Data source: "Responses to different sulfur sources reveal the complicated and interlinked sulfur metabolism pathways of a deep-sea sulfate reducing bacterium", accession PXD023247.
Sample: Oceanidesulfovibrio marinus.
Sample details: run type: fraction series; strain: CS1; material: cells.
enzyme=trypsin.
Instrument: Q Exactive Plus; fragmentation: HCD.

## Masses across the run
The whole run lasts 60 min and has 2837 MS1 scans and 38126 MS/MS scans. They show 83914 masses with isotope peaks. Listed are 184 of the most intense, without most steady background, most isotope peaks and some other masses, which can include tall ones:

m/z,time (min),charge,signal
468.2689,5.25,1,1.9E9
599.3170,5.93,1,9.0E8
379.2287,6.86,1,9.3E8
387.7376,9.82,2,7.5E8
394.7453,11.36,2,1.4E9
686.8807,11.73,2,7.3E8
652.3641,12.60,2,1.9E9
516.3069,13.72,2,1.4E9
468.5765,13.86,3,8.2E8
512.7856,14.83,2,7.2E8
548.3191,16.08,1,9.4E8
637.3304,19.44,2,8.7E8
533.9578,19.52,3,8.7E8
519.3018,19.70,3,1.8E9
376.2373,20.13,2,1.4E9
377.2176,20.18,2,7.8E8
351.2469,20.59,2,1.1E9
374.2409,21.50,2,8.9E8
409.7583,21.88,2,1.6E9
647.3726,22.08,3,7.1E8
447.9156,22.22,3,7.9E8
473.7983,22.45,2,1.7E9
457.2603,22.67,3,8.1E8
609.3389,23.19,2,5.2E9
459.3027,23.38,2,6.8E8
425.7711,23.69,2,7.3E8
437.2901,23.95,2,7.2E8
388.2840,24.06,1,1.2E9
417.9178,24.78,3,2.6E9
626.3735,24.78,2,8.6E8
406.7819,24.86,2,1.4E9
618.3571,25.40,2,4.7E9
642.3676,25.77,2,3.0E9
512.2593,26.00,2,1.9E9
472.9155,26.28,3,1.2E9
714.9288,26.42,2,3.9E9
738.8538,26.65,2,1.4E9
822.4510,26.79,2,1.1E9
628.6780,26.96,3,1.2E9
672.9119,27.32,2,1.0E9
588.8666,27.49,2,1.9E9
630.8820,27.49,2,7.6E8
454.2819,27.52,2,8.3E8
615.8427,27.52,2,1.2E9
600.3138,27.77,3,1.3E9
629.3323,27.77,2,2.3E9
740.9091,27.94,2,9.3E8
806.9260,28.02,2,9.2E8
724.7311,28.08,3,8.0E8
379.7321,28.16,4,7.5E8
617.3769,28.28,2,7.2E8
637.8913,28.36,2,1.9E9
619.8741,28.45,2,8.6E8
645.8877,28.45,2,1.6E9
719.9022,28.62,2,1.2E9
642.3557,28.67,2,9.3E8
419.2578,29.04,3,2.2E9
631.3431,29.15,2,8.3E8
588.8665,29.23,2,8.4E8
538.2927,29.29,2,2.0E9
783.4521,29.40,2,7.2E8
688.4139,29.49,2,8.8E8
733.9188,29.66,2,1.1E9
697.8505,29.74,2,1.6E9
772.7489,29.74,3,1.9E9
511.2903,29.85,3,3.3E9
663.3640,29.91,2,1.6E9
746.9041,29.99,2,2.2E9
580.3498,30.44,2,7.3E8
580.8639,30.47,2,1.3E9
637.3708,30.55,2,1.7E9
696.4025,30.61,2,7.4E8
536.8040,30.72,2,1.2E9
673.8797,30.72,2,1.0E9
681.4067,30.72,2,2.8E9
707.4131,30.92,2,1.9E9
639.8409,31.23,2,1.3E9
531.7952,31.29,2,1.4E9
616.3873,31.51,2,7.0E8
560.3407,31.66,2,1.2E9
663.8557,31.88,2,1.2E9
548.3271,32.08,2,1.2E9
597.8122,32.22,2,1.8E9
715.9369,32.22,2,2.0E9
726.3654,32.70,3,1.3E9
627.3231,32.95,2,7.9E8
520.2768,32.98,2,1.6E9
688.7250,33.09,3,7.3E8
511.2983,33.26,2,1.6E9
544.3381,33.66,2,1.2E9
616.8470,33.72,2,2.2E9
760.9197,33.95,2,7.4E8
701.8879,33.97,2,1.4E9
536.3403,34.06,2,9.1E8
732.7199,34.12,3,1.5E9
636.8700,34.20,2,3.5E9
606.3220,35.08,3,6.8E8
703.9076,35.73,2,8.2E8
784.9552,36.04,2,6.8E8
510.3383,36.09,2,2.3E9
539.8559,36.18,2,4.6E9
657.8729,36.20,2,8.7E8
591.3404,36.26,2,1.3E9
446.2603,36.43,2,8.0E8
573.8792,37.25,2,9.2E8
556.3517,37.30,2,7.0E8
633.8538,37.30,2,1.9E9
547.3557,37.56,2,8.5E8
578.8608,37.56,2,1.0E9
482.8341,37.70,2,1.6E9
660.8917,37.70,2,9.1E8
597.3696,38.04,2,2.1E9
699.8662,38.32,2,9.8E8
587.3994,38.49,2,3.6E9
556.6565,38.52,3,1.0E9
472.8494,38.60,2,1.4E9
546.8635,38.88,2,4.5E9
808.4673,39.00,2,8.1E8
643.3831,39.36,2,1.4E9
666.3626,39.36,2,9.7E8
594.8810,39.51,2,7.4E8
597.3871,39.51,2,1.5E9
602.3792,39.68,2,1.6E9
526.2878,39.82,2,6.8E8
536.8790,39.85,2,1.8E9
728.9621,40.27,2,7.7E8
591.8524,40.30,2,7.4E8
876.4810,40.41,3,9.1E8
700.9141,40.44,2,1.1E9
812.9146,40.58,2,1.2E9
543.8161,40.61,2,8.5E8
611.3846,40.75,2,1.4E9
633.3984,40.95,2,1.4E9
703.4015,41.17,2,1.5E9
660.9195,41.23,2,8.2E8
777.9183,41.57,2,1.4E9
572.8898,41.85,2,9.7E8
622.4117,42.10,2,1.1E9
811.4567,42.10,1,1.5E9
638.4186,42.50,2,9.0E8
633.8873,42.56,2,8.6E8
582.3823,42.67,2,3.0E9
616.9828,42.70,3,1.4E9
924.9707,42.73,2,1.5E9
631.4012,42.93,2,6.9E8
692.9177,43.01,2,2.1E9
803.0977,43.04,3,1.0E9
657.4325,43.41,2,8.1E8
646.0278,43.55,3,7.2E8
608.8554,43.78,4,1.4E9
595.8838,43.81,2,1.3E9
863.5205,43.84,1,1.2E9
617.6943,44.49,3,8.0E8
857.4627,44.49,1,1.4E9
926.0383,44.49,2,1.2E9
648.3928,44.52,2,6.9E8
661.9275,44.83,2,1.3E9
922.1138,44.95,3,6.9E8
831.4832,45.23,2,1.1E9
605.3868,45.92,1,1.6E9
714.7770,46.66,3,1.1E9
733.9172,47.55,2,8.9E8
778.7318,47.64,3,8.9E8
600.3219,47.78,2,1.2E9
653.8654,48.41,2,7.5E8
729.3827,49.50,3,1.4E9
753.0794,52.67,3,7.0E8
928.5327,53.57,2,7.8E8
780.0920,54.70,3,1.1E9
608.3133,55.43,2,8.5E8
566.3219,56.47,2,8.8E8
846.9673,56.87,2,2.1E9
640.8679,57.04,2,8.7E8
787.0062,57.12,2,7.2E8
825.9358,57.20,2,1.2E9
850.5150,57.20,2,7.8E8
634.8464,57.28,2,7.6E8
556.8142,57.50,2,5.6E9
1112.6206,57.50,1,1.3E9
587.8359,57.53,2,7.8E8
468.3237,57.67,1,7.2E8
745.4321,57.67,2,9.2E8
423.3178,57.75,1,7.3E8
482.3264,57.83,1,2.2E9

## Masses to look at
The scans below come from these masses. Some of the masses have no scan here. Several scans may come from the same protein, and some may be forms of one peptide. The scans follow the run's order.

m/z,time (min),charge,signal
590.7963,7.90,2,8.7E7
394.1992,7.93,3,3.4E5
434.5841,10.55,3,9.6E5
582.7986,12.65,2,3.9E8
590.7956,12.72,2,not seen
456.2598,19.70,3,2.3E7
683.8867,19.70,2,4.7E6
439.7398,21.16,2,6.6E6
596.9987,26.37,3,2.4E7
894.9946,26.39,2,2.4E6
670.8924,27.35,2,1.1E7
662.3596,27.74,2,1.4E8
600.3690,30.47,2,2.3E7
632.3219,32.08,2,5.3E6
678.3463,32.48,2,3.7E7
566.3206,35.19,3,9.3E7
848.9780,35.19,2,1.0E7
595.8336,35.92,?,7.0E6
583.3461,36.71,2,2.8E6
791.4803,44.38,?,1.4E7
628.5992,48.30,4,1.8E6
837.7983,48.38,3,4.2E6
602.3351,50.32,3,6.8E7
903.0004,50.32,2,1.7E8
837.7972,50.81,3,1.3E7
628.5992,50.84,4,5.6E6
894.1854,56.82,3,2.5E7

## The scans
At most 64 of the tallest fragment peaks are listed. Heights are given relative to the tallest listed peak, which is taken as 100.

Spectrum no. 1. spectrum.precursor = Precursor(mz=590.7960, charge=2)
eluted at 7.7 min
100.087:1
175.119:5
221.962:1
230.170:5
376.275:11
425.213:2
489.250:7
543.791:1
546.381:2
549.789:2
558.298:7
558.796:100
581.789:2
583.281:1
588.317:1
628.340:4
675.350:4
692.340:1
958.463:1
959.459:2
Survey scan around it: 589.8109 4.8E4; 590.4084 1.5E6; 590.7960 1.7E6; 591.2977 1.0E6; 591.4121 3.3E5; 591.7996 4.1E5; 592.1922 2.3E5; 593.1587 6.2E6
Fragment annotation: 175.119 is y1+ +R, 692.340 is y6+, 489.250 is b3+ +[TMT6plex]-GSD, 588.317 is b4+ +V, 675.350 is b5+ +S, 628.340 is y6-CH4SO+, 558.796 is precursor-CH4SO++, 581.789 is precursor-H2O++, 230.170 is whole tag
Call: [TMT6plex]-GSDVSPSM[Oxidation]R [0.90]
Protein: DNA-directed RNA polymerase subunit beta (rpoB, A0ABX6NLD5)

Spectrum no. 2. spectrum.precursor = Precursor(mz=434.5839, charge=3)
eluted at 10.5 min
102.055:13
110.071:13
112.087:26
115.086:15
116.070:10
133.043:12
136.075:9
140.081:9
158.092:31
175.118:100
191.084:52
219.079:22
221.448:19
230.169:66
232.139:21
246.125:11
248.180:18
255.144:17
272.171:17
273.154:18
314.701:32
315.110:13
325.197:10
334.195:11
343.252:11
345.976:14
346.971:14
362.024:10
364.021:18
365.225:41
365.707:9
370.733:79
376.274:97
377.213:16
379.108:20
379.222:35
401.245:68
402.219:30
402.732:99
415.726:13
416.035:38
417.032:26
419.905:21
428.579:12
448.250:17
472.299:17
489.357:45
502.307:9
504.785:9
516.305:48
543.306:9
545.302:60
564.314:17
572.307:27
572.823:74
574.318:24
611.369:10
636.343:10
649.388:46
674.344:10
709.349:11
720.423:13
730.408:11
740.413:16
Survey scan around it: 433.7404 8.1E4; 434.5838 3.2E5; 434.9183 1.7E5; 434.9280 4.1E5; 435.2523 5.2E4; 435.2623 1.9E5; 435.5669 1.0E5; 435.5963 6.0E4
Fragment annotation: 175.118 is y1+ +R, 377.213 is y3+ +TT, 448.250 is y4+ +A, 545.302 is y5+ +P, 273.154 is y5++, 674.344 is y6+ +E, 415.726 is y7++ +R, 343.252 is b1+ +[TMT6plex]-L, 472.299 is b2+ +E, 314.701 is b3++ +R, 379.222 is b4++ +E, 564.314 is b8++, 158.092 is y1-NH3+, 611.369 is b3-NH3+, 740.413 is b4-NH3+, 504.785 is b7-H2O++, 428.579 is precursor-H2O+++, 102.055 is imm E, 112.087 is imm R-NH3, 230.169 is whole tag
Call: [TMT6plex]-LEREPATTR [0.99]
Protein: Glycosyl transferase family 1 (E8L03_20715, A0ABX6NM32)

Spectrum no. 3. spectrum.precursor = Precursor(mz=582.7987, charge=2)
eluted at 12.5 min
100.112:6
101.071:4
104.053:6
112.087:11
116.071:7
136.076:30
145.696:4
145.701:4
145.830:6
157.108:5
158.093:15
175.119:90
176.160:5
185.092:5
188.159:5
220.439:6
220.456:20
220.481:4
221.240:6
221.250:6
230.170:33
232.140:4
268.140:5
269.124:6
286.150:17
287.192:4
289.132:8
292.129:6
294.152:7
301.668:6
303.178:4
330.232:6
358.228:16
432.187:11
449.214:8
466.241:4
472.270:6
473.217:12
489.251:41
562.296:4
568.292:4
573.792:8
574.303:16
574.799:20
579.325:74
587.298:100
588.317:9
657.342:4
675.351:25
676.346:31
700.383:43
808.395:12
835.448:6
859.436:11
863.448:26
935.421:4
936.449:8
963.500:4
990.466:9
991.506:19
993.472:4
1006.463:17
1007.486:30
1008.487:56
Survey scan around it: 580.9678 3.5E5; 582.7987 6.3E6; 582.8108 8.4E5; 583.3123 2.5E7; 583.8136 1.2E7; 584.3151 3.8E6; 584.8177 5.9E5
Compared with scan 1, the neutral mass is about 15.99 Da lighter. Shared peaks include scan 1's b3+, b4+, b5+ and y1+. Moved by the same mass: scan 1's y6+ to 676.346.
Fragment annotation: 175.119 is y1+ +R, 676.346 is y6+, 287.192 is b1+ +[TMT6plex]-G, 489.251 is b3+ +SD, 588.317 is b4+ +V, 675.351 is b5+ +S, 859.436 is b7+ +PS, 157.108 is y1-H2O+, 158.093 is y1-NH3+, 289.132 is y2-NH3+, 473.217 is y4-NH3+, 657.342 is b5-H2O+, 573.792 is precursor-H2O++, 104.053 is imm M, 112.087 is imm R-NH3, 230.170 is whole tag
Call: [TMT6plex]-GSDVSPSMR [0.99]
Protein: DNA-directed RNA polymerase subunit beta (rpoB, A0ABX6NLD5)
Likely also present: [TMT6plex]-QNDLYQR, 2+, precursor 583.31. Ions: 303.178 is y2+, 466.241 is y3+, 472.270 is b2+, 579.325 is y4+, 587.298 is b3+, 700.383 is b4+, 808.395 is y6+, 863.448 is b5+, 991.506 is b6+

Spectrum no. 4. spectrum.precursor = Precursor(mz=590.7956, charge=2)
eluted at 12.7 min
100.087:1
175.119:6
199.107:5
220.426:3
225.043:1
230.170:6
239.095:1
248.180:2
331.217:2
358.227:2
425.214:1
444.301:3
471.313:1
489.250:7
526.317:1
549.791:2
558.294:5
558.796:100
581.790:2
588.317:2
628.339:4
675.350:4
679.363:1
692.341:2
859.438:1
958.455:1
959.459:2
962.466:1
The same precursor as scan 1, but 5 min later. Recurring here: that scan's b3+, b4+, b5+, y1+ and y6+.
Fragment annotation: 175.119 is y1+ +R, 692.341 is y6+, 489.250 is b3+ +[TMT6plex]-GSD, 588.317 is b4+ +V, 675.350 is b5+ +S, 859.438 is b7+ +PS, 628.339 is y6-CH4SO+, 558.796 is precursor-CH4SO++, 581.790 is precursor-H2O++, 230.170 is whole tag
Call: [TMT6plex]-GSDVSPSM[Oxidation]R [0.90]
Protein: DNA-directed RNA polymerase subunit beta (rpoB, A0ABX6NLD5)

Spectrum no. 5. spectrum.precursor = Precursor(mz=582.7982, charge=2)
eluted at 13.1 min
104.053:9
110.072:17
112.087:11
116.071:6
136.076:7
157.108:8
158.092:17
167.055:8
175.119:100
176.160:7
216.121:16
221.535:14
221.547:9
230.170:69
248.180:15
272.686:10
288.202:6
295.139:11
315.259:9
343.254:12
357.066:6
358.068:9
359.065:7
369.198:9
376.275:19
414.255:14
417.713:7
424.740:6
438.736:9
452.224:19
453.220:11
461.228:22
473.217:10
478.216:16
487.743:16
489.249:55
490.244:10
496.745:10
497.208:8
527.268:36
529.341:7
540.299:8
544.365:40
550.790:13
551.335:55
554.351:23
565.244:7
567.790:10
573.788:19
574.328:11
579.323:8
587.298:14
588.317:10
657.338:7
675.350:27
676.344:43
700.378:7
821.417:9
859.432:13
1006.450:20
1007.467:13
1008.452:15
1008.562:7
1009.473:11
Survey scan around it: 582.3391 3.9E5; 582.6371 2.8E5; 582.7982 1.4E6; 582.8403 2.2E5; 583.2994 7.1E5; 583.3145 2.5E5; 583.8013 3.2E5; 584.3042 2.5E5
The same precursor as scan 3. Shared peaks include scan 3's b3+, b4+, b5+, b7+, y1+ and y6+.
Fragment annotation: 175.119 is y1+ +R, 490.244 is y4+ +PSM, 676.344 is y6+ +VS, 489.249 is b3+ +[TMT6plex]-GSD, 588.317 is b4+ +V, 675.350 is b5+ +S, 859.432 is b7+ +PS, 157.108 is y1-H2O+, 158.092 is y1-NH3+, 473.217 is y4-NH3+, 657.338 is b5-H2O+, 573.788 is precursor-H2O++, 104.053 is imm M, 112.087 is imm R-NH3, 230.170 is whole tag
Call: [TMT6plex]-GSDVSPSMR [0.98]
Protein: DNA-directed RNA polymerase subunit beta (rpoB, A0ABX6NLD5)

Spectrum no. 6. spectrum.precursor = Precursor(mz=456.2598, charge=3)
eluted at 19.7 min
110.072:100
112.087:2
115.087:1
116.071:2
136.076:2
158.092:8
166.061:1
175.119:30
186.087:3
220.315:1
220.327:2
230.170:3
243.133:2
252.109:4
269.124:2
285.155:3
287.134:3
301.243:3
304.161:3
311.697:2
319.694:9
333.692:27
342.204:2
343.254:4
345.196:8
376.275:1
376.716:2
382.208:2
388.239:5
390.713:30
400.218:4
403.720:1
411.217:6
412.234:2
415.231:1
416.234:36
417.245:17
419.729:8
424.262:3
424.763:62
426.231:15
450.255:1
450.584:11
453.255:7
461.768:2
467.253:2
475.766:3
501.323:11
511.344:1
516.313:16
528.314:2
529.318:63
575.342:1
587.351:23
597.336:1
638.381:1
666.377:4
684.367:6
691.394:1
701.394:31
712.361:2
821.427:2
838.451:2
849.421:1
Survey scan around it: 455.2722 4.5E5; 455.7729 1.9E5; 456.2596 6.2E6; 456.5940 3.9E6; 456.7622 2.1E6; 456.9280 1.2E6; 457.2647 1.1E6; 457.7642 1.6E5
Fragment annotation: 175.119 is y1+ +R, 304.161 is y2+ +E, 417.245 is y3+ +L, 516.313 is y4+ +V, 587.351 is y5+ +A, 701.394 is y6+ +N, 838.451 is y7+ +H, 419.729 is y7++, 345.196 is b1+ +[TMT6plex]-D, 416.234 is b2+ +A, 529.318 is b3+ +I, 666.377 is b4+ +H, 333.692 is b4++, 390.713 is b5++ +N, 426.231 is b6++ +A, 475.766 is b7++ +V, 158.092 is y1-NH3+, 287.134 is y2-NH3+, 400.218 is y3-NH3+, 684.367 is y6-NH3+, 821.427 is y7-NH3+, 411.217 is y7-NH3++, 467.253 is b7-NH3++, 388.239 is a2+, 501.323 is a3+, 638.381 is a4+, 450.255 is precursor-H2O+++, 450.584 is precursor-NH3+++, 186.087 is internal NA, 243.133 is internal LE, 252.109 is internal HN, 285.155 is internal NAV, 342.204 is internal VLE, 110.072 is imm H, 112.087 is imm R-NH3, 230.170 is whole tag
Call: [TMT6plex]-DAIHNAVLER [0.99]
Protein: Glycoside hydrolase family 15 protein (DQK91_05160, A0A6P1ZP94)

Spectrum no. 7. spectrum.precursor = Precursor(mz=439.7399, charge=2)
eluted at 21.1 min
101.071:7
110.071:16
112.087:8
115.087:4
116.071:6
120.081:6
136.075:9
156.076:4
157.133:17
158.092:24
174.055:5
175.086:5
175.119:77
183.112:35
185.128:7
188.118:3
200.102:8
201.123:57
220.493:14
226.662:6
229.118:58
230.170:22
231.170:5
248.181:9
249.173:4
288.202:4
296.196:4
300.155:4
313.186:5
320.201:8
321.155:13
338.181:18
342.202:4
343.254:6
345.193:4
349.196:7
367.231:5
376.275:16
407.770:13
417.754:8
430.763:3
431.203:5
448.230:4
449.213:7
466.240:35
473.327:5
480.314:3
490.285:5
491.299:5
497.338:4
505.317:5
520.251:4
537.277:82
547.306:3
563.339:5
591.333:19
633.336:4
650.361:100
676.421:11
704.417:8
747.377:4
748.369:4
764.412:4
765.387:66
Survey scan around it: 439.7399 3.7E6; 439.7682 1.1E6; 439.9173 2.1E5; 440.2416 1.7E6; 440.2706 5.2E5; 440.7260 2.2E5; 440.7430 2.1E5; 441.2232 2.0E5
Fragment annotation: nothing assigned
Call: unidentified

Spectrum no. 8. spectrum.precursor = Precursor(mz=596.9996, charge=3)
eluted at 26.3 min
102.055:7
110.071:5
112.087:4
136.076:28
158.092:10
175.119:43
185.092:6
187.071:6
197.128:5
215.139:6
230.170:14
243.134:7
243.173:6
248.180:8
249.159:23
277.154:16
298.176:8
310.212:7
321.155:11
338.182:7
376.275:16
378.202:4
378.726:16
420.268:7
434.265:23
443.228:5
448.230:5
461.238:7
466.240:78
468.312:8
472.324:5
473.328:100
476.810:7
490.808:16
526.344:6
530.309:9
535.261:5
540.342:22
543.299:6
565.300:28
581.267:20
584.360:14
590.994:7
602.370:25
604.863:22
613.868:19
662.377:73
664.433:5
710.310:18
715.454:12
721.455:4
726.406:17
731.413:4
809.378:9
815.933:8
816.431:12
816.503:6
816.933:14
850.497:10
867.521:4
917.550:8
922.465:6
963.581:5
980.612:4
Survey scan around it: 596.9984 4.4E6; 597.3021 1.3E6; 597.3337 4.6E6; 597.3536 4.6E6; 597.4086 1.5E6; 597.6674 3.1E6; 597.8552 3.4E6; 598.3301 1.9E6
Fragment annotation: 175.119 is y1+ +R, 338.182 is y2+ +Y, 466.240 is y3+ +Q, 581.267 is y4+ +N[Deamidated], 710.310 is y5+ +E, 809.378 is y6+ +V, 922.465 is y7+ +L, 243.173 is b2++ +[TMT6plex]-VR, 867.521 is b6+, 434.265 is b6++, 980.612 is b7+ +L, 490.808 is b7++, 540.342 is b8++ +V, 604.863 is b9++ +E, 662.377 is b10++ +N[Deamidated], 726.406 is b11++ +Q, 158.092 is y1-NH3+, 321.155 is y2-NH3+, 448.230 is y3-H2O+, 468.312 is b2-NH3+, 664.433 is b4-NH3+, 721.455 is b5-NH3+, 850.497 is b6-NH3+, 963.581 is b7-NH3+, 590.994 is precursor-H2O+++, 187.071 is internal GE, 197.128 is internal PV, 215.139 is internal EL-CO, 243.134 is internal EL, 102.055 is imm E, 112.087 is imm R-NH3, 136.076 is imm Y, 230.170 is whole tag
Call: [TMT6plex]-VRPVGELVEN[Deamidated]QYR [0.99]
Protein: DNA-directed RNA polymerase subunit beta (rpoB, A0ABX6NLD5)

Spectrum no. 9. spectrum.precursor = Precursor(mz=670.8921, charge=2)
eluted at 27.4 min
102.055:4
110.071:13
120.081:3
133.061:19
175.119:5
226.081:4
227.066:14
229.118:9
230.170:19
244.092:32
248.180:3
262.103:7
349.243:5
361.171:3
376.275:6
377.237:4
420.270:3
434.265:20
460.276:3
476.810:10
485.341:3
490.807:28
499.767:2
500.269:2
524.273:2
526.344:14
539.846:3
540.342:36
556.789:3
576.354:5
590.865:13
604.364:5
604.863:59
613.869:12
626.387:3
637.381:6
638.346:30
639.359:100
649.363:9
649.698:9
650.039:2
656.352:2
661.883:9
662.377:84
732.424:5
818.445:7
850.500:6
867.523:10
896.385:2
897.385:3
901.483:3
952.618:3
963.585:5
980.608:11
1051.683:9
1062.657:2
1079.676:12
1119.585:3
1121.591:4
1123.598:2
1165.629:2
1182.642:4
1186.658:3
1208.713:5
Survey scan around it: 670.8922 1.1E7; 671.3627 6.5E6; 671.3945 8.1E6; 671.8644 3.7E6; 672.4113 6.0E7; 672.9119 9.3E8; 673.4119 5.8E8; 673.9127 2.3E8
Against scan 8, the neutral mass is about 448.21 Da lighter. The peaks in common include scan 8's b6+, b6++, b7+, b7++, b8++ and b9++. Moved by the same mass: scan 8's y4+ to 133.061 (y1+ here), y5+ to 262.103 (y2+ here), y6+ to 361.171 (y3+ here).
Fragment annotation: 133.061 is y1+ +N, 262.103 is y2+ +E, 361.171 is y3+ +V, 485.341 is b2+ +[TMT6plex]-VR, 867.523 is b6+, 434.265 is b6++, 980.608 is b7+ +L, 490.807 is b7++, 1079.676 is b8+ +V, 540.342 is b8++, 1208.713 is b9+ +E, 604.863 is b9++, 244.092 is y2-H2O+, 850.500 is b6-NH3+, 963.585 is b7-NH3+, 1062.657 is b8-NH3+, 952.618 is a7+, 1051.683 is a8+, 661.883 is precursor-H2O++, 662.377 is precursor-NH3++, 229.118 is internal VE, 102.055 is imm E, 230.170 is whole tag
Call: [TMT6plex]-VRPVGELVEN [0.98]
Protein: DNA-directed RNA polymerase subunit beta (rpoB, A0ABX6NLD5)

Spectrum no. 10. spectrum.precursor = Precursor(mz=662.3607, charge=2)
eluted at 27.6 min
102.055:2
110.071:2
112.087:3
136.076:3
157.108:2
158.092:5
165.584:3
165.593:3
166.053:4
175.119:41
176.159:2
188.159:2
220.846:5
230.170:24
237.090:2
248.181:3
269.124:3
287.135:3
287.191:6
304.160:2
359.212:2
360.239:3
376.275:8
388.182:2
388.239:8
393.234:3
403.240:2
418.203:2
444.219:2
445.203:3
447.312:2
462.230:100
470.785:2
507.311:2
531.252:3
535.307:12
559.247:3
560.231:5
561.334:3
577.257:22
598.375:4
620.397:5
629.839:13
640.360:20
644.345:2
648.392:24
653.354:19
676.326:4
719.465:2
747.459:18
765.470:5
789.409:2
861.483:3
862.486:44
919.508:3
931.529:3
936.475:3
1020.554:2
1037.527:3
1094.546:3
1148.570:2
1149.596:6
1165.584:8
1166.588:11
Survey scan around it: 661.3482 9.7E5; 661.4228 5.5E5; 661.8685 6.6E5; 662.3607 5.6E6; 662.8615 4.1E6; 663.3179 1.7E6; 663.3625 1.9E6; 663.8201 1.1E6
Fragment annotation: 175.119 is y1+ +R, 304.160 is y2+ +E, 462.230 is y4+ +GT, 577.257 is y5+ +N[Deamidated], 676.326 is y6+ +V, 789.409 is y7+ +I, 936.475 is y8+ +F, 1037.527 is y9+ +T, 287.191 is b1+ +[TMT6plex]-G, 388.239 is b2+ +T, 535.307 is b3+ +F, 648.392 is b4+ +I, 747.459 is b5+ +V, 862.486 is b6+ +N[Deamidated], 919.508 is b7+ +G, 1020.554 is b8+ +T, 1149.596 is b9+ +E, 157.108 is y1-H2O+, 158.092 is y1-NH3+, 287.135 is y2-NH3+, 388.182 is y3-NH3+, 444.219 is y4-H2O+, 445.203 is y4-NH3+, 559.247 is y5-H2O+, 560.231 is y5-NH3+, 507.311 is a3+, 620.397 is a4+, 719.465 is a5+, 653.354 is precursor-H2O++, 102.055 is imm E, 112.087 is imm R-NH3, 230.170 is whole tag
Call: [TMT6plex]-GTFIVN[Deamidated]GTER [0.99]
Protein: DNA-directed RNA polymerase subunit beta (rpoB, A0ABX6NLD5)

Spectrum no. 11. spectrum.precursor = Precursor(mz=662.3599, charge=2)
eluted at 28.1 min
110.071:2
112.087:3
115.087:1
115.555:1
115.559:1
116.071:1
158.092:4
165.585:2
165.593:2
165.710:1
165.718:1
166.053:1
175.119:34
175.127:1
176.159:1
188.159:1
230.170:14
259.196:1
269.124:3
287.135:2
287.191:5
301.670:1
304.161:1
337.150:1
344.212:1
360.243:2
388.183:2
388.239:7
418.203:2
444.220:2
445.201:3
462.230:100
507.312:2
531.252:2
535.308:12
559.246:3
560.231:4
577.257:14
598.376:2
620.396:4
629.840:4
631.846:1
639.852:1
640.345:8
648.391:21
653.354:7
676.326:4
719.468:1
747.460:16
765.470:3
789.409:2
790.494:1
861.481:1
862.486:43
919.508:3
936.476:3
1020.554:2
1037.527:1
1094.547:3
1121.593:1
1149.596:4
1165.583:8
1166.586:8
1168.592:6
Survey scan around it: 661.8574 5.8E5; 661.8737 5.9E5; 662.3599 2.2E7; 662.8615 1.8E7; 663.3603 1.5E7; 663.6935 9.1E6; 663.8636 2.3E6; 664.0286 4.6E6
The same precursor as scan 10. Shared peaks include that scan's y1+, y2+, y4+, y5+, y6+, y7+, y8+ and y9+.
Fragment annotation: 175.119 is y1+ +R, 304.161 is y2+ +E, 462.230 is y4+ +GT, 577.257 is y5+ +N[Deamidated], 676.326 is y6+ +V, 789.409 is y7+ +I, 936.476 is y8+ +F, 1037.527 is y9+ +T, 287.191 is b1+ +[TMT6plex]-G, 388.239 is b2+ +T, 535.308 is b3+ +F, 648.391 is b4+ +I, 747.460 is b5+ +V, 862.486 is b6+ +N[Deamidated], 919.508 is b7+ +G, 1020.554 is b8+ +T, 1149.596 is b9+ +E, 158.092 is y1-NH3+, 287.135 is y2-NH3+, 388.183 is y3-NH3+, 444.220 is y4-H2O+, 445.201 is y4-NH3+, 559.246 is y5-H2O+, 560.231 is y5-NH3+, 259.196 is a1+, 360.243 is a2+, 507.312 is a3+, 620.396 is a4+, 719.468 is a5+, 653.354 is precursor-H2O++, 112.087 is imm R-NH3, 230.170 is whole tag
Call: [TMT6plex]-GTFIVN[Deamidated]GTER [0.99]
Protein: DNA-directed RNA polymerase subunit beta (rpoB, A0ABX6NLD5)

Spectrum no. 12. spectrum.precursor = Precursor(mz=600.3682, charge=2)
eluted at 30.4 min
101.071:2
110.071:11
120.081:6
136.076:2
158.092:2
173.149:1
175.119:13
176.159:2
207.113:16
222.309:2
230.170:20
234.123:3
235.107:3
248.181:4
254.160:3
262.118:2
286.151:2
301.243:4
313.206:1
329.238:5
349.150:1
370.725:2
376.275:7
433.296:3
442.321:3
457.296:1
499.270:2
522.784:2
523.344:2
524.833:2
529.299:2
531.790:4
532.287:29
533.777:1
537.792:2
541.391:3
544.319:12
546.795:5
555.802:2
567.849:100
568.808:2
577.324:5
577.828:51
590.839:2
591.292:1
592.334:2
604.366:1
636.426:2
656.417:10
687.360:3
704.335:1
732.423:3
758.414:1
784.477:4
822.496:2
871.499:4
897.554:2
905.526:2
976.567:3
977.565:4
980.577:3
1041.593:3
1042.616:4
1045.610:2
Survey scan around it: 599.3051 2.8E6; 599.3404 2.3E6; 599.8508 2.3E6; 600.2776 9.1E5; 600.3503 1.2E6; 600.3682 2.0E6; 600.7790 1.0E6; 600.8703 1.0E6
Fragment annotation: 175.119 is y1+ +R, 544.319 is y4+ +QLQ, 758.414 is y6+ +VN[Deamidated], 871.499 is y7+ +I, 329.238 is b1+ +[TMT6plex]-V, 442.321 is b2+ +I, 541.391 is b3+ +V, 656.417 is b4+ +N[Deamidated], 784.477 is b5+ +Q, 897.554 is b6+ +L, 158.092 is y1-NH3+, 286.151 is y2-NH3+, 301.243 is a1+, 101.071 is imm Q, 230.170 is whole tag
Call: [TMT6plex]-VIVN[Deamidated]QLQR [0.99]
Protein: DNA-directed RNA polymerase subunit beta (rpoB, A0ABX6NLD5)

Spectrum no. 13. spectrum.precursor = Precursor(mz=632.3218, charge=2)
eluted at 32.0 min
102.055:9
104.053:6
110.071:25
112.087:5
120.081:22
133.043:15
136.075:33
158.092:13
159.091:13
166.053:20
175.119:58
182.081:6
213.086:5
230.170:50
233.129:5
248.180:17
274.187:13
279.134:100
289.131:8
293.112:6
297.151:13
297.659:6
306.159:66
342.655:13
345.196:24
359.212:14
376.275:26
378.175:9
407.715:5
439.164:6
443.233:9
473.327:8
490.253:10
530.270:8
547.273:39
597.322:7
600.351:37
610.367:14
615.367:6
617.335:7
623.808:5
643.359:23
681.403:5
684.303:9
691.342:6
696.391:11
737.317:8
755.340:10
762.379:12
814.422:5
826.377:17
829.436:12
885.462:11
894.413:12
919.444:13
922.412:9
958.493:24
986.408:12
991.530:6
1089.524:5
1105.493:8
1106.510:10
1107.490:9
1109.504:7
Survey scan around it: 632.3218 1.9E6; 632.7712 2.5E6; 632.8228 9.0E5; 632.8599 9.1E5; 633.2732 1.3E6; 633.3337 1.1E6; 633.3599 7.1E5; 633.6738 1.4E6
Fragment annotation: 175.119 is y1+ +R, 306.159 is y2+ +M, 919.444 is y7+, 345.196 is b1+ +[TMT6plex]-D, 643.359 is b4+ +QGI, 829.436 is b5+ +W, 1089.524 is b7+ +EM, 158.092 is y1-NH3+, 289.131 is y2-NH3+, 615.367 is a4+, 623.808 is precursor-NH3++, 102.055 is imm E, 104.053 is imm M, 112.087 is imm R-NH3, 159.091 is imm W, 230.170 is whole tag
Call: [TMT6plex]-DQGIWEMR [0.99]
Protein: Glycoside hydrolase family 15 protein (DQK91_05160, A0A6P1ZP94)

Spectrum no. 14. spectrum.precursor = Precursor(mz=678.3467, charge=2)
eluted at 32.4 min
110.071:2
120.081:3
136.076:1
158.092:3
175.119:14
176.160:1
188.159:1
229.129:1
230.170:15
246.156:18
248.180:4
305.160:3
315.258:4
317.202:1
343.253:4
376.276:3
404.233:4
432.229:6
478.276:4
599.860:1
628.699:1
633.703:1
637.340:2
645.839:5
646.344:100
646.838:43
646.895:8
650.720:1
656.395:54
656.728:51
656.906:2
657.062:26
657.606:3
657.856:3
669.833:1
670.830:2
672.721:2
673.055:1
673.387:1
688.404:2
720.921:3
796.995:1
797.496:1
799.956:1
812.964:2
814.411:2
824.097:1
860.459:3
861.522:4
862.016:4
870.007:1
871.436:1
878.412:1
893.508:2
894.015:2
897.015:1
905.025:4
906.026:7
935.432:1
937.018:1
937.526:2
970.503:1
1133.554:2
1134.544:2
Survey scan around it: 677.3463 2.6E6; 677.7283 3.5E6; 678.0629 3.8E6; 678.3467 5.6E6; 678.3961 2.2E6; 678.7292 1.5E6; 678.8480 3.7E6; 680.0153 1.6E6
Fragment annotation: 175.119 is y1+ +R, 478.276 is y4+ +GVF, 317.202 is b1+ +[TMT6plex]-S, 432.229 is b2+ +D, 878.412 is b6+, 935.432 is b7+ +G, 158.092 is y1-NH3+, 305.160 is y2-NH3+, 860.459 is y8-CH4SO+, 814.411 is b6-CH4SO+, 871.436 is b7-CH4SO+, 970.503 is b8-CH4SO+, 404.233 is a2+, 646.344 is precursor-CH4SO++, 669.833 is precursor-NH3++, 120.081 is imm F, 230.170 is whole tag
Call: [TMT6plex]-SDM[Oxidation]GLEGVFR [0.90]
Protein: DNA-directed RNA polymerase subunit beta (rpoB, A0ABX6NLD5)

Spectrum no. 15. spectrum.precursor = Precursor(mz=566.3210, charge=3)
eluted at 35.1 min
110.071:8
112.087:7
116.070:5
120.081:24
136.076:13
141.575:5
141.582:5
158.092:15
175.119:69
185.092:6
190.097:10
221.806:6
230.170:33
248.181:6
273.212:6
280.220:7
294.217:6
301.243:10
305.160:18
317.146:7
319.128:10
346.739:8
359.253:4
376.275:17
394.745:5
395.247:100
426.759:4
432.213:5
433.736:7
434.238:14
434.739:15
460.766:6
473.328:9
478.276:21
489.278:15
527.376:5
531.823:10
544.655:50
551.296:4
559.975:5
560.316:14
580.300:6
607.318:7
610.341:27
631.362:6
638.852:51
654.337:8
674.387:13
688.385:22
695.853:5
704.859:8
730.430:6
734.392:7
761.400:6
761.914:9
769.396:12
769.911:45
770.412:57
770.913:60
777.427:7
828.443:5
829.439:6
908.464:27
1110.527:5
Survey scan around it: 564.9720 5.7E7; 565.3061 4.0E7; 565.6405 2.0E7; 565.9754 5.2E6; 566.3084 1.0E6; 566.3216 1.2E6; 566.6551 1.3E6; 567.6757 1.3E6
Fragment annotation: 175.119 is y1+ +R, 478.276 is y4+ +GVF, 607.318 is y5+ +E, 777.427 is y7+ +GL, 908.464 is y8+ +M, 1110.527 is y10+ +SD, 294.217 is b1++ +[TMT6plex]-K[TMT6plex], 395.247 is b3++ +SD, 460.766 is b4++ +M, 489.278 is b5++ +G, 610.341 is b7++ +LE, 638.852 is b8++ +G, 688.385 is b9++ +V, 761.914 is b10++ +F, 158.092 is y1-NH3+, 305.160 is y2-NH3+, 560.316 is precursor-H2O+++, 112.087 is imm R-NH3, 120.081 is imm F, 230.170 is whole tag
Call: [TMT6plex]-K[TMT6plex]SDMGLEGVFR [0.99]
Protein: DNA-directed RNA polymerase subunit beta (rpoB, A0ABX6NLD5)

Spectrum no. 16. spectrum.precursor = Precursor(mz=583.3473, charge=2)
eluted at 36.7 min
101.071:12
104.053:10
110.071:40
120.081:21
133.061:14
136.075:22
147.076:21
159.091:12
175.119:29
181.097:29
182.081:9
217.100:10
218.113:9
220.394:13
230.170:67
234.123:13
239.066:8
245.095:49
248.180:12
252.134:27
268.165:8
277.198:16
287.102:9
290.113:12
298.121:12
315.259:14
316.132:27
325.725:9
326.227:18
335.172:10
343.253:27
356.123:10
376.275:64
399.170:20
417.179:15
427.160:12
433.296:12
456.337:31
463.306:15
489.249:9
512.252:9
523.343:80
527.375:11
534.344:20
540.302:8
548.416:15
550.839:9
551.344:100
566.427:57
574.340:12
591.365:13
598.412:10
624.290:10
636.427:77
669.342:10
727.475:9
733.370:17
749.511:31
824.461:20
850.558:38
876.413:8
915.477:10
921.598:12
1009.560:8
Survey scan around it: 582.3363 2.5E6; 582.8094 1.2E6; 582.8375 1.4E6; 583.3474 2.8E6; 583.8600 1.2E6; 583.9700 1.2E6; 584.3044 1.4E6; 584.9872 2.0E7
Fragment annotation: 376.275 is y1+ +K[TMT6plex], 523.343 is y2+ +F, 636.427 is y3+ +L, 749.511 is y4+ +I, 850.558 is y5+ +T, 921.598 is y6+ +A, 245.095 is b2+ +M[Oxidation]P, 316.132 is b3+ +A, 417.179 is b4+ +T, 181.097 is b2-CH4SO+, 252.134 is b3-CH4SO+, 298.121 is b3-H2O+, 399.170 is b4-H2O+, 512.252 is b5-H2O+, 217.100 is a2+, 551.344 is precursor-CH4SO++, 574.340 is precursor-H2O++, 104.053 is imm M, 120.081 is imm F, 230.170 is whole tag
Call: M[Oxidation]PATILFK[TMT6plex] [0.98]
Protein: DNA-directed RNA polymerase subunit beta (rpoB, A0ABX6NLD5)

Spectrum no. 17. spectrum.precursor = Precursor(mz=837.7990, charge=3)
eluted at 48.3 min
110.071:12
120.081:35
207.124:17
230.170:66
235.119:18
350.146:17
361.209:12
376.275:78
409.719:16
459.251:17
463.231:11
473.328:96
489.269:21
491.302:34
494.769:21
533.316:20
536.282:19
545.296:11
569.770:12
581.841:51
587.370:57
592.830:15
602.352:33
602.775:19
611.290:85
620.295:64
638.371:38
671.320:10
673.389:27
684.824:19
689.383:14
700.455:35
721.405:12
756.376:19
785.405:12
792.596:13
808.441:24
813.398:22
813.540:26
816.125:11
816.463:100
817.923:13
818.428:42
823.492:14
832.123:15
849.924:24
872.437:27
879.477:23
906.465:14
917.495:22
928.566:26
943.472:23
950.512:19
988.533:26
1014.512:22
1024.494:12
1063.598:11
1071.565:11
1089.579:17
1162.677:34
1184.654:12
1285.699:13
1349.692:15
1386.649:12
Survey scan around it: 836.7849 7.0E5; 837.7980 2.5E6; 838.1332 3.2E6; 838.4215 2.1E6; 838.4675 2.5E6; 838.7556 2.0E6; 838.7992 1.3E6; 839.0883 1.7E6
Fragment annotation: 376.275 is y1+ +K[TMT6plex], 473.328 is y2+ +P, 587.370 is y3+ +N, 700.455 is y4+ +I, 813.540 is y5+ +L, 928.566 is y6+ +D, 533.316 is y7++ +H, 1162.677 is y8+ +P, 581.841 is y8++, 361.209 is b1+ +[TMT6plex]-M, 689.383 is b4+ +SLQ, 818.428 is b5+ +E, 917.495 is b6+ +V, 988.533 is b7+ +A, 1089.579 is b8+ +T, 1349.692 is b10+ +LM[Oxidation], 849.924 is b13++ +PHD, 906.465 is b14++ +L, 1071.565 is b8-H2O+, 1184.654 is b9-H2O+, 1285.699 is b10-CH4SO+, 816.463 is precursor-CH4SO+++, 832.123 is precursor-NH3+++, 350.146 is internal PHD, 463.231 is internal PHDL, 110.071 is imm H, 230.170 is whole tag
Call: [TMT6plex]-MSLQEVATLM[Oxidation]PHDLINPK[TMT6plex] [0.99]
Protein: DNA-directed RNA polymerase subunit beta (rpoB, A0ABX6NLD5)

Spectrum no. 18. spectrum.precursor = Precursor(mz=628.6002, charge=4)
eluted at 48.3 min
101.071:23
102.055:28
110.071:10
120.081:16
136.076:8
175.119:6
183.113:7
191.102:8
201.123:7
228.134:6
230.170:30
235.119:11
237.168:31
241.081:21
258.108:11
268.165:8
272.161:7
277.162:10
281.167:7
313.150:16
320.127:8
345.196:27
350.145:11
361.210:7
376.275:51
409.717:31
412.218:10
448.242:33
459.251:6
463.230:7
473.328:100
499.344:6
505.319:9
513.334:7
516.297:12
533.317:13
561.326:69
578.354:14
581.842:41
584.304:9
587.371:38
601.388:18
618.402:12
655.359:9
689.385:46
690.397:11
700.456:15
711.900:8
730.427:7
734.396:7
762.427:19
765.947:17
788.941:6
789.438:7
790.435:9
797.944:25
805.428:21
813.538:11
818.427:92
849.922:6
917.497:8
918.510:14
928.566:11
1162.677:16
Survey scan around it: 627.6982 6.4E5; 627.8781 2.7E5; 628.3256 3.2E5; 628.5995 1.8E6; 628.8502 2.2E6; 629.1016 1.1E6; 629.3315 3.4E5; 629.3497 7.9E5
The same neutral mass as scan 17, in a different charge state and at about the same time. The peaks in common include that scan's y2+, y3+, y4+, y5+, y6+, y7++, y8+ and y8++.
Fragment annotation: 376.275 is y1+ +K[TMT6plex], 473.328 is y2+ +P, 237.168 is y2++, 587.371 is y3+ +N, 700.456 is y4+ +I, 813.538 is y5+ +L, 928.566 is y6+ +D, 533.317 is y7++ +H, 1162.677 is y8+ +P, 581.842 is y8++, 655.359 is y9++ +M[Oxidation], 711.900 is y10++ +L, 762.427 is y11++ +T, 797.944 is y12++ +A, 361.210 is b1+ +[TMT6plex]-M, 448.242 is b2+ +S, 561.326 is b3+ +L, 689.385 is b4+ +Q, 818.427 is b5+ +E, 917.497 is b6+ +V, 849.922 is b13++, 730.427 is y11-CH4SO++, 765.947 is y12-CH4SO++, 788.941 is y12-H2O++, 789.438 is y12-NH3++, 790.435 is a5+, 183.113 is internal SL-H2O, 201.123 is internal SL, 228.134 is internal IN, 235.119 is internal PH, 258.108 is internal QE, 272.161 is internal VAT, 350.145 is internal PHD, 463.230 is internal PHDL, 101.071 is imm Q, 102.055 is imm E, 110.071 is imm H, 230.170 is whole tag
Call: [TMT6plex]-MSLQEVATLM[Oxidation]PHDLINPK[TMT6plex] [0.99]
Protein: DNA-directed RNA polymerase subunit beta (rpoB, A0ABX6NLD5)

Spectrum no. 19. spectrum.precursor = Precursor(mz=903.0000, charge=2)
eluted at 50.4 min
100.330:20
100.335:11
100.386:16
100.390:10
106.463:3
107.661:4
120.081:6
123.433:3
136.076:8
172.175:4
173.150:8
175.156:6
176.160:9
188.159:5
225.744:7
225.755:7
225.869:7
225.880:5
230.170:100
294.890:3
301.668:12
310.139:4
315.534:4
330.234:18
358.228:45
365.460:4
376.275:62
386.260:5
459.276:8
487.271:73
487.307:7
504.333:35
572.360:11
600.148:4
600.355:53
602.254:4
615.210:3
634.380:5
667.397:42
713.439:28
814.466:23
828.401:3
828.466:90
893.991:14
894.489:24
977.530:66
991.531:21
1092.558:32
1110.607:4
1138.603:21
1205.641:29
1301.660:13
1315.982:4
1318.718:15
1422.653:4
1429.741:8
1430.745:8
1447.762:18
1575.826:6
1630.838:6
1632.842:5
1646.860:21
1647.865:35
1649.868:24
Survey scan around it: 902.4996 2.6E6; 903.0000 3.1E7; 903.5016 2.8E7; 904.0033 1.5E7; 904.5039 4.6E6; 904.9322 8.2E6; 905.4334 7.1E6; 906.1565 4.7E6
Fragment annotation: 376.275 is y1+ +K[TMT6plex], 504.333 is y2+ +Q, 667.397 is y3+ +Y, 814.466 is y4+ +F, 977.530 is y5+ +Y, 1092.558 is y6+ +D, 1205.641 is y7+ +L, 1318.718 is y8+ +I, 1447.762 is y9+ +E, 358.228 is b1+ +[TMT6plex]-Q, 487.271 is b2+ +E, 600.355 is b3+ +I, 713.439 is b4+ +L, 828.466 is b5+ +D, 991.531 is b6+ +Y, 1138.603 is b7+ +F, 1301.660 is b8+ +Y, 487.307 is y2-NH3+, 1430.745 is y9-NH3+, 330.234 is a1+, 459.276 is a2+, 572.360 is a3+, 1110.607 is a7+, 893.991 is precursor-H2O++, 894.489 is precursor-NH3++, 120.081 is imm F, 136.076 is imm Y, 230.170 is whole tag
Call: [TMT6plex]-QEILDYFYQK[TMT6plex] [0.99]
Protein: DNA-directed RNA polymerase subunit beta (rpoB, A0ABX6NLD5)

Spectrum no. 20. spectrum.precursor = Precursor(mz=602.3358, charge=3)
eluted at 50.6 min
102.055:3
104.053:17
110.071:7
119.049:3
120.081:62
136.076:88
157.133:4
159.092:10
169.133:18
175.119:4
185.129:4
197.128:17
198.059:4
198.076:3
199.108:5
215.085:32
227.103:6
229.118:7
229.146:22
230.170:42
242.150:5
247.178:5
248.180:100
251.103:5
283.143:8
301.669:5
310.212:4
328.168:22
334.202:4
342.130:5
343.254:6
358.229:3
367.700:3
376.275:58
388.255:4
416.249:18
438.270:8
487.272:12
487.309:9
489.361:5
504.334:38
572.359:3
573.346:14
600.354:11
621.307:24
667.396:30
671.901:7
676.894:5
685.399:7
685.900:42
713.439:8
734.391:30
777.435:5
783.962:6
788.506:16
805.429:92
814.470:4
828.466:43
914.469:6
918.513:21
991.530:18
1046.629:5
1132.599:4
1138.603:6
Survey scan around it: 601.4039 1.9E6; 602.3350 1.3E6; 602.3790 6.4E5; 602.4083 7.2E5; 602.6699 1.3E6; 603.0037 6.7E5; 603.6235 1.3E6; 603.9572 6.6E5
The same neutral mass as scan 19, in a different charge state and at about the same time. Recurring here: that scan's b4+, b5+, b6+, b7+, y1+, y2+, y3+ and y4+.
Fragment annotation: 376.275 is y1+ +K[TMT6plex], 504.334 is y2+ +Q, 667.396 is y3+ +Y, 334.202 is y3++, 814.470 is y4+ +F, 358.229 is b1+ +[TMT6plex]-Q, 487.272 is b2+ +E, 600.354 is b3+ +I, 713.439 is b4+ +L, 828.466 is b5+ +D, 991.530 is b6+ +Y, 1138.603 is b7+ +F, 487.309 is y2-NH3+, 572.359 is a3+, 102.055 is imm E, 120.081 is imm F, 136.076 is imm Y, 230.170 is whole tag
Call: [TMT6plex]-QEILDYFYQK[TMT6plex] [0.99]
Protein: DNA-directed RNA polymerase subunit beta (rpoB, A0ABX6NLD5)

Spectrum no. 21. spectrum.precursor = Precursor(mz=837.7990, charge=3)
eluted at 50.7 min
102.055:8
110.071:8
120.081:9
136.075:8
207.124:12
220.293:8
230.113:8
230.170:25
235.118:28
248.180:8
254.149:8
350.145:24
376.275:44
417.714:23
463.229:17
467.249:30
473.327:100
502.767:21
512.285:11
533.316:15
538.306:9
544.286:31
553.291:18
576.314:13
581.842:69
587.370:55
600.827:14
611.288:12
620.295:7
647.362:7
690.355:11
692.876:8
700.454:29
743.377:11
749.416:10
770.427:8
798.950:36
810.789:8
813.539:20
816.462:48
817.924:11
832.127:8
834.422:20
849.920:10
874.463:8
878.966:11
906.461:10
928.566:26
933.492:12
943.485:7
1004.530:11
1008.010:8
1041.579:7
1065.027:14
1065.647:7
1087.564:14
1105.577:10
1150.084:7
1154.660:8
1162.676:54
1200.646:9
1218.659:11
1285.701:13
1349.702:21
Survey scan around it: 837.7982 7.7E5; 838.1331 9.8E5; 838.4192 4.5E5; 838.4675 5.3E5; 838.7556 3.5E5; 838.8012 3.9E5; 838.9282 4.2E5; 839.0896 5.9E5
The same precursor as scan 17, but 2 min later. A modification may sit on another residue here, which would move the fragments between the two sites. Shared peaks include that scan's y2+, y3+, y4+, y5+, y6+, y7++, y8+ and y8++.
Fragment annotation: 376.275 is y1+ +K[TMT6plex], 473.327 is y2+ +P, 587.370 is y3+ +N, 700.454 is y4+ +I, 813.539 is y5+ +L, 928.566 is y6+ +D, 533.316 is y7++ +H, 1162.676 is y8+ +P, 581.842 is y8++, 647.362 is y9++ +M, 834.422 is b5+, 933.492 is b6+ +V, 1004.530 is b7+ +A, 1105.577 is b8+ +T, 1218.659 is b9+ +L, 1349.702 is b10+ +M, 849.920 is b13++ +PHD, 906.461 is b14++ +L, 770.427 is b5-CH4SO+, 1041.579 is b8-CH4SO+, 1087.564 is b8-H2O+, 1154.660 is b9-CH4SO+, 1200.646 is b9-H2O+, 1285.701 is b10-CH4SO+, 816.462 is precursor-CH4SO+++, 832.127 is precursor-NH3+++, 207.124 is internal PH-CO, 235.118 is internal PH, 350.145 is internal PHD, 463.229 is internal PHDL, 576.314 is internal PHDLI, 690.355 is internal PHDLIN, 102.055 is imm E, 110.071 is imm H, 230.170 is whole tag
Call: [TMT6plex]-M[Oxidation]SLQEVATLMPHDLINPK[TMT6plex] [0.99]
Protein: DNA-directed RNA polymerase subunit beta (rpoB, A0ABX6NLD5)

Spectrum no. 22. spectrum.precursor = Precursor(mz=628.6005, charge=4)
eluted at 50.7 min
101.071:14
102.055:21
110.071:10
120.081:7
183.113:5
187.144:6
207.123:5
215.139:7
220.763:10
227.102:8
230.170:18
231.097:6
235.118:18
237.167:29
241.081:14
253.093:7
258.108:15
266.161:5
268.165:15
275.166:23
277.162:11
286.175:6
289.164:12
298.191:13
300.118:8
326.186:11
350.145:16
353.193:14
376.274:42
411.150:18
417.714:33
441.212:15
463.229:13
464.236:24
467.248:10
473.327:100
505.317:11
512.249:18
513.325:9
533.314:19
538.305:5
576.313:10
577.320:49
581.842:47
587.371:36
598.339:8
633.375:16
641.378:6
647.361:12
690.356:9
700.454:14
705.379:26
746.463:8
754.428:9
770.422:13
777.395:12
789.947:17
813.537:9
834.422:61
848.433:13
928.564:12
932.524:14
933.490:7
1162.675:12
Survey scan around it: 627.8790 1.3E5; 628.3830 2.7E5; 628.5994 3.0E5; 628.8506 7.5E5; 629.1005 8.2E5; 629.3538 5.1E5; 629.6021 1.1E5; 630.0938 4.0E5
Same precursor as scan 18, but 2 min later. A modification may sit on another residue here, which would move the fragments between the two sites. Shared peaks include that scan's y2++, y3+, y4+, y5+, y6+, y7++, y8+ and y8++.
Fragment annotation: 376.274 is y1+ +K[TMT6plex], 473.327 is y2+ +P, 237.167 is y2++, 587.371 is y3+ +N, 700.454 is y4+ +I, 813.537 is y5+ +L, 928.564 is y6+ +D, 533.314 is y7++ +H, 1162.675 is y8+ +P, 581.842 is y8++, 647.361 is y9++ +M, 754.428 is y11++ +TL, 789.947 is y12++ +A, 464.236 is b2+ +[TMT6plex]-M[Oxidation]S, 577.320 is b3+ +L, 705.379 is b4+ +Q, 834.422 is b5+ +E, 933.490 is b6+ +V, 513.325 is b3-CH4SO+, 641.378 is b4-CH4SO+, 770.422 is b5-CH4SO+, 187.144 is internal TL-CO, 207.123 is internal PH-CO, 215.139 is internal TL, 235.118 is internal PH, 253.093 is internal HD, 258.108 is internal QE, 268.165 is internal ATL-H2O, 286.175 is internal ATL, 350.145 is internal PHD, 463.229 is internal PHDL, 576.313 is internal PHDLI, 690.356 is internal PHDLIN, 101.071 is imm Q, 102.055 is imm E, 110.071 is imm H, 230.170 is whole tag
Call: [TMT6plex]-M[Oxidation]SLQEVATLMPHDLINPK[TMT6plex] [0.99]
Protein: DNA-directed RNA polymerase subunit beta (rpoB, A0ABX6NLD5)

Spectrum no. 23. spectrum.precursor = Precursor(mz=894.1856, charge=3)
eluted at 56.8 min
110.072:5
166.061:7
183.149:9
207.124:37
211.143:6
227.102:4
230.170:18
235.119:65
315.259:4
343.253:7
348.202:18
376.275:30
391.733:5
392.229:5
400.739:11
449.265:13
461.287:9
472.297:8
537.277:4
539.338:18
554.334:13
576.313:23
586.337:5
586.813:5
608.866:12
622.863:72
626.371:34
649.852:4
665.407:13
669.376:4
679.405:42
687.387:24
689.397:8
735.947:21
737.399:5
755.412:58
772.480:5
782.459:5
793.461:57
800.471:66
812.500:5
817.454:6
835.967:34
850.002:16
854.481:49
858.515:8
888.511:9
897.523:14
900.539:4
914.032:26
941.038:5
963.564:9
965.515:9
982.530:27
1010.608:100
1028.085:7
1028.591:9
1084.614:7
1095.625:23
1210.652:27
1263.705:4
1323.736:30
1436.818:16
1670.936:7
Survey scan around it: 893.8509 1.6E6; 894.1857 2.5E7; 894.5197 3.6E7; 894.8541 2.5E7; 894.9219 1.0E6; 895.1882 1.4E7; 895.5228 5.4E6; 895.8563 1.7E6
Fragment annotation: 376.275 is y1+ +K[TMT6plex], 539.338 is y2+ +Y, 626.371 is y3+ +S, 755.412 is y4+ +E, 854.481 is y5+ +V, 1095.625 is y7+ +LQ, 1210.652 is y8+ +D, 1323.736 is y9+ +L, 1436.818 is y10+ +L, 1670.936 is y12+ +PH, 835.967 is y12++, 941.038 is y14++ +PI, 343.253 is b1+ +[TMT6plex]-I, 472.297 is b2+ +E, 586.337 is b3+ +N, 687.387 is b4+ +T, 800.471 is b5+ +L, 897.523 is b6+ +P, 1010.608 is b7+ +I, 622.863 is b9++ +PH, 679.405 is b10++ +L, 735.947 is b11++ +L, 793.461 is b12++ +D, 850.002 is b13++ +L, 914.032 is b14++ +Q, 963.564 is b15++ +V, 1028.085 is b16++ +E, 737.399 is y4-H2O+, 965.515 is y6-NH3+, 669.376 is b4-H2O+, 782.459 is b5-H2O+, 315.259 is a1+, 772.480 is a5+, 888.511 is precursor-NH3+++, 183.149 is internal LP-CO, 207.124 is internal PH-CO, 211.143 is internal LP, 235.119 is internal PH, 348.202 is internal IPH, 461.287 is internal IPHL, 576.313 is internal PHLLD, 689.397 is internal PHLLDL, 110.072 is imm H, 230.170 is whole tag, 1028.591 is b16++ 13C
Call: [TMT6plex]-IENTLPIPHLLDLQVESYK[TMT6plex] [0.99]
Protein: DNA-directed RNA polymerase subunit beta (rpoB, A0ABX6NLD5)

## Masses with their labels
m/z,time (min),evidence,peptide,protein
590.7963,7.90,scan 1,[TMT6plex]-GSDVSPSM[Oxidation]R,rpoB
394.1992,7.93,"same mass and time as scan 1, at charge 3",[TMT6plex]-GSDVSPSM[Oxidation]R,rpoB
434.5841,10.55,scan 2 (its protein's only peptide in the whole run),[TMT6plex]-LEREPATTR,Glycosyl transferase family 1 (A0ABX6NM32) (rests on one peptide)
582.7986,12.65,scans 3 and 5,[TMT6plex]-GSDVSPSMR,rpoB
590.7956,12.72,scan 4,[TMT6plex]-GSDVSPSM[Oxidation]R,rpoB
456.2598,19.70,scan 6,[TMT6plex]-DAIHNAVLER,Glycoside hydrolase family 15 protein (A0A6P1ZP94)
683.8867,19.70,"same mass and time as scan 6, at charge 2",[TMT6plex]-DAIHNAVLER,Glycoside hydrolase family 15 protein (A0A6P1ZP94)
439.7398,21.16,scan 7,not assigned,-
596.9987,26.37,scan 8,[TMT6plex]-VRPVGELVEN[Deamidated]QYR,rpoB
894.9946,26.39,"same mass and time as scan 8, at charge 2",[TMT6plex]-VRPVGELVEN[Deamidated]QYR,rpoB
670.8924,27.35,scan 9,[TMT6plex]-VRPVGELVEN,rpoB
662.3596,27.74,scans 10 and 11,[TMT6plex]-GTFIVN[Deamidated]GTER,rpoB
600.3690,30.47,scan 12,[TMT6plex]-VIVN[Deamidated]QLQR,rpoB
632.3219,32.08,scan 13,[TMT6plex]-DQGIWEMR,Glycoside hydrolase family 15 protein (A0A6P1ZP94)
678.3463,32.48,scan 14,[TMT6plex]-SDM[Oxidation]GLEGVFR,rpoB
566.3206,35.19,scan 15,[TMT6plex]-K[TMT6plex]SDMGLEGVFR,rpoB
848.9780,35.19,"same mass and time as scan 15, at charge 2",[TMT6plex]-K[TMT6plex]SDMGLEGVFR,rpoB
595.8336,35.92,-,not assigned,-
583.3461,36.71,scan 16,M[Oxidation]PATILFK[TMT6plex],rpoB
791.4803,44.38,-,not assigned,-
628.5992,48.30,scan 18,[TMT6plex]-MSLQEVATLM[Oxidation]PHDLINPK[TMT6plex],rpoB
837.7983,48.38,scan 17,[TMT6plex]-MSLQEVATLM[Oxidation]PHDLINPK[TMT6plex],rpoB
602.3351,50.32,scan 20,[TMT6plex]-QEILDYFYQK[TMT6plex],rpoB
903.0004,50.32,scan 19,[TMT6plex]-QEILDYFYQK[TMT6plex],rpoB
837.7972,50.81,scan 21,[TMT6plex]-M[Oxidation]SLQEVATLMPHDLINPK[TMT6plex],rpoB
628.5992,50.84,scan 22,[TMT6plex]-M[Oxidation]SLQEVATLMPHDLINPK[TMT6plex],rpoB
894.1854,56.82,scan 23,[TMT6plex]-IENTLPIPHLLDLQVESYK[TMT6plex],rpoB

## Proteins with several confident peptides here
- Scans 1, 3, 4, 5, 8, 9, 10, 11, 12, 14, 15, 16, 17, 18, 19, 20, 21, 22 and 23: 11 peptides of DNA-directed RNA polymerase subunit beta (rpoB, A0ABX6NLD5). These scans cover residues 11-29, 40-50, 132-149, 202-209, 216-225, 339-347, 452-464 and 478-495 of its 1367 residues.
- Scans 6 and 13: 2 peptides of Glycoside hydrolase family 15 protein (DQK91_05160, A0A6P1ZP94). These scans cover residues 396-403 and 444-453 of its 610 residues.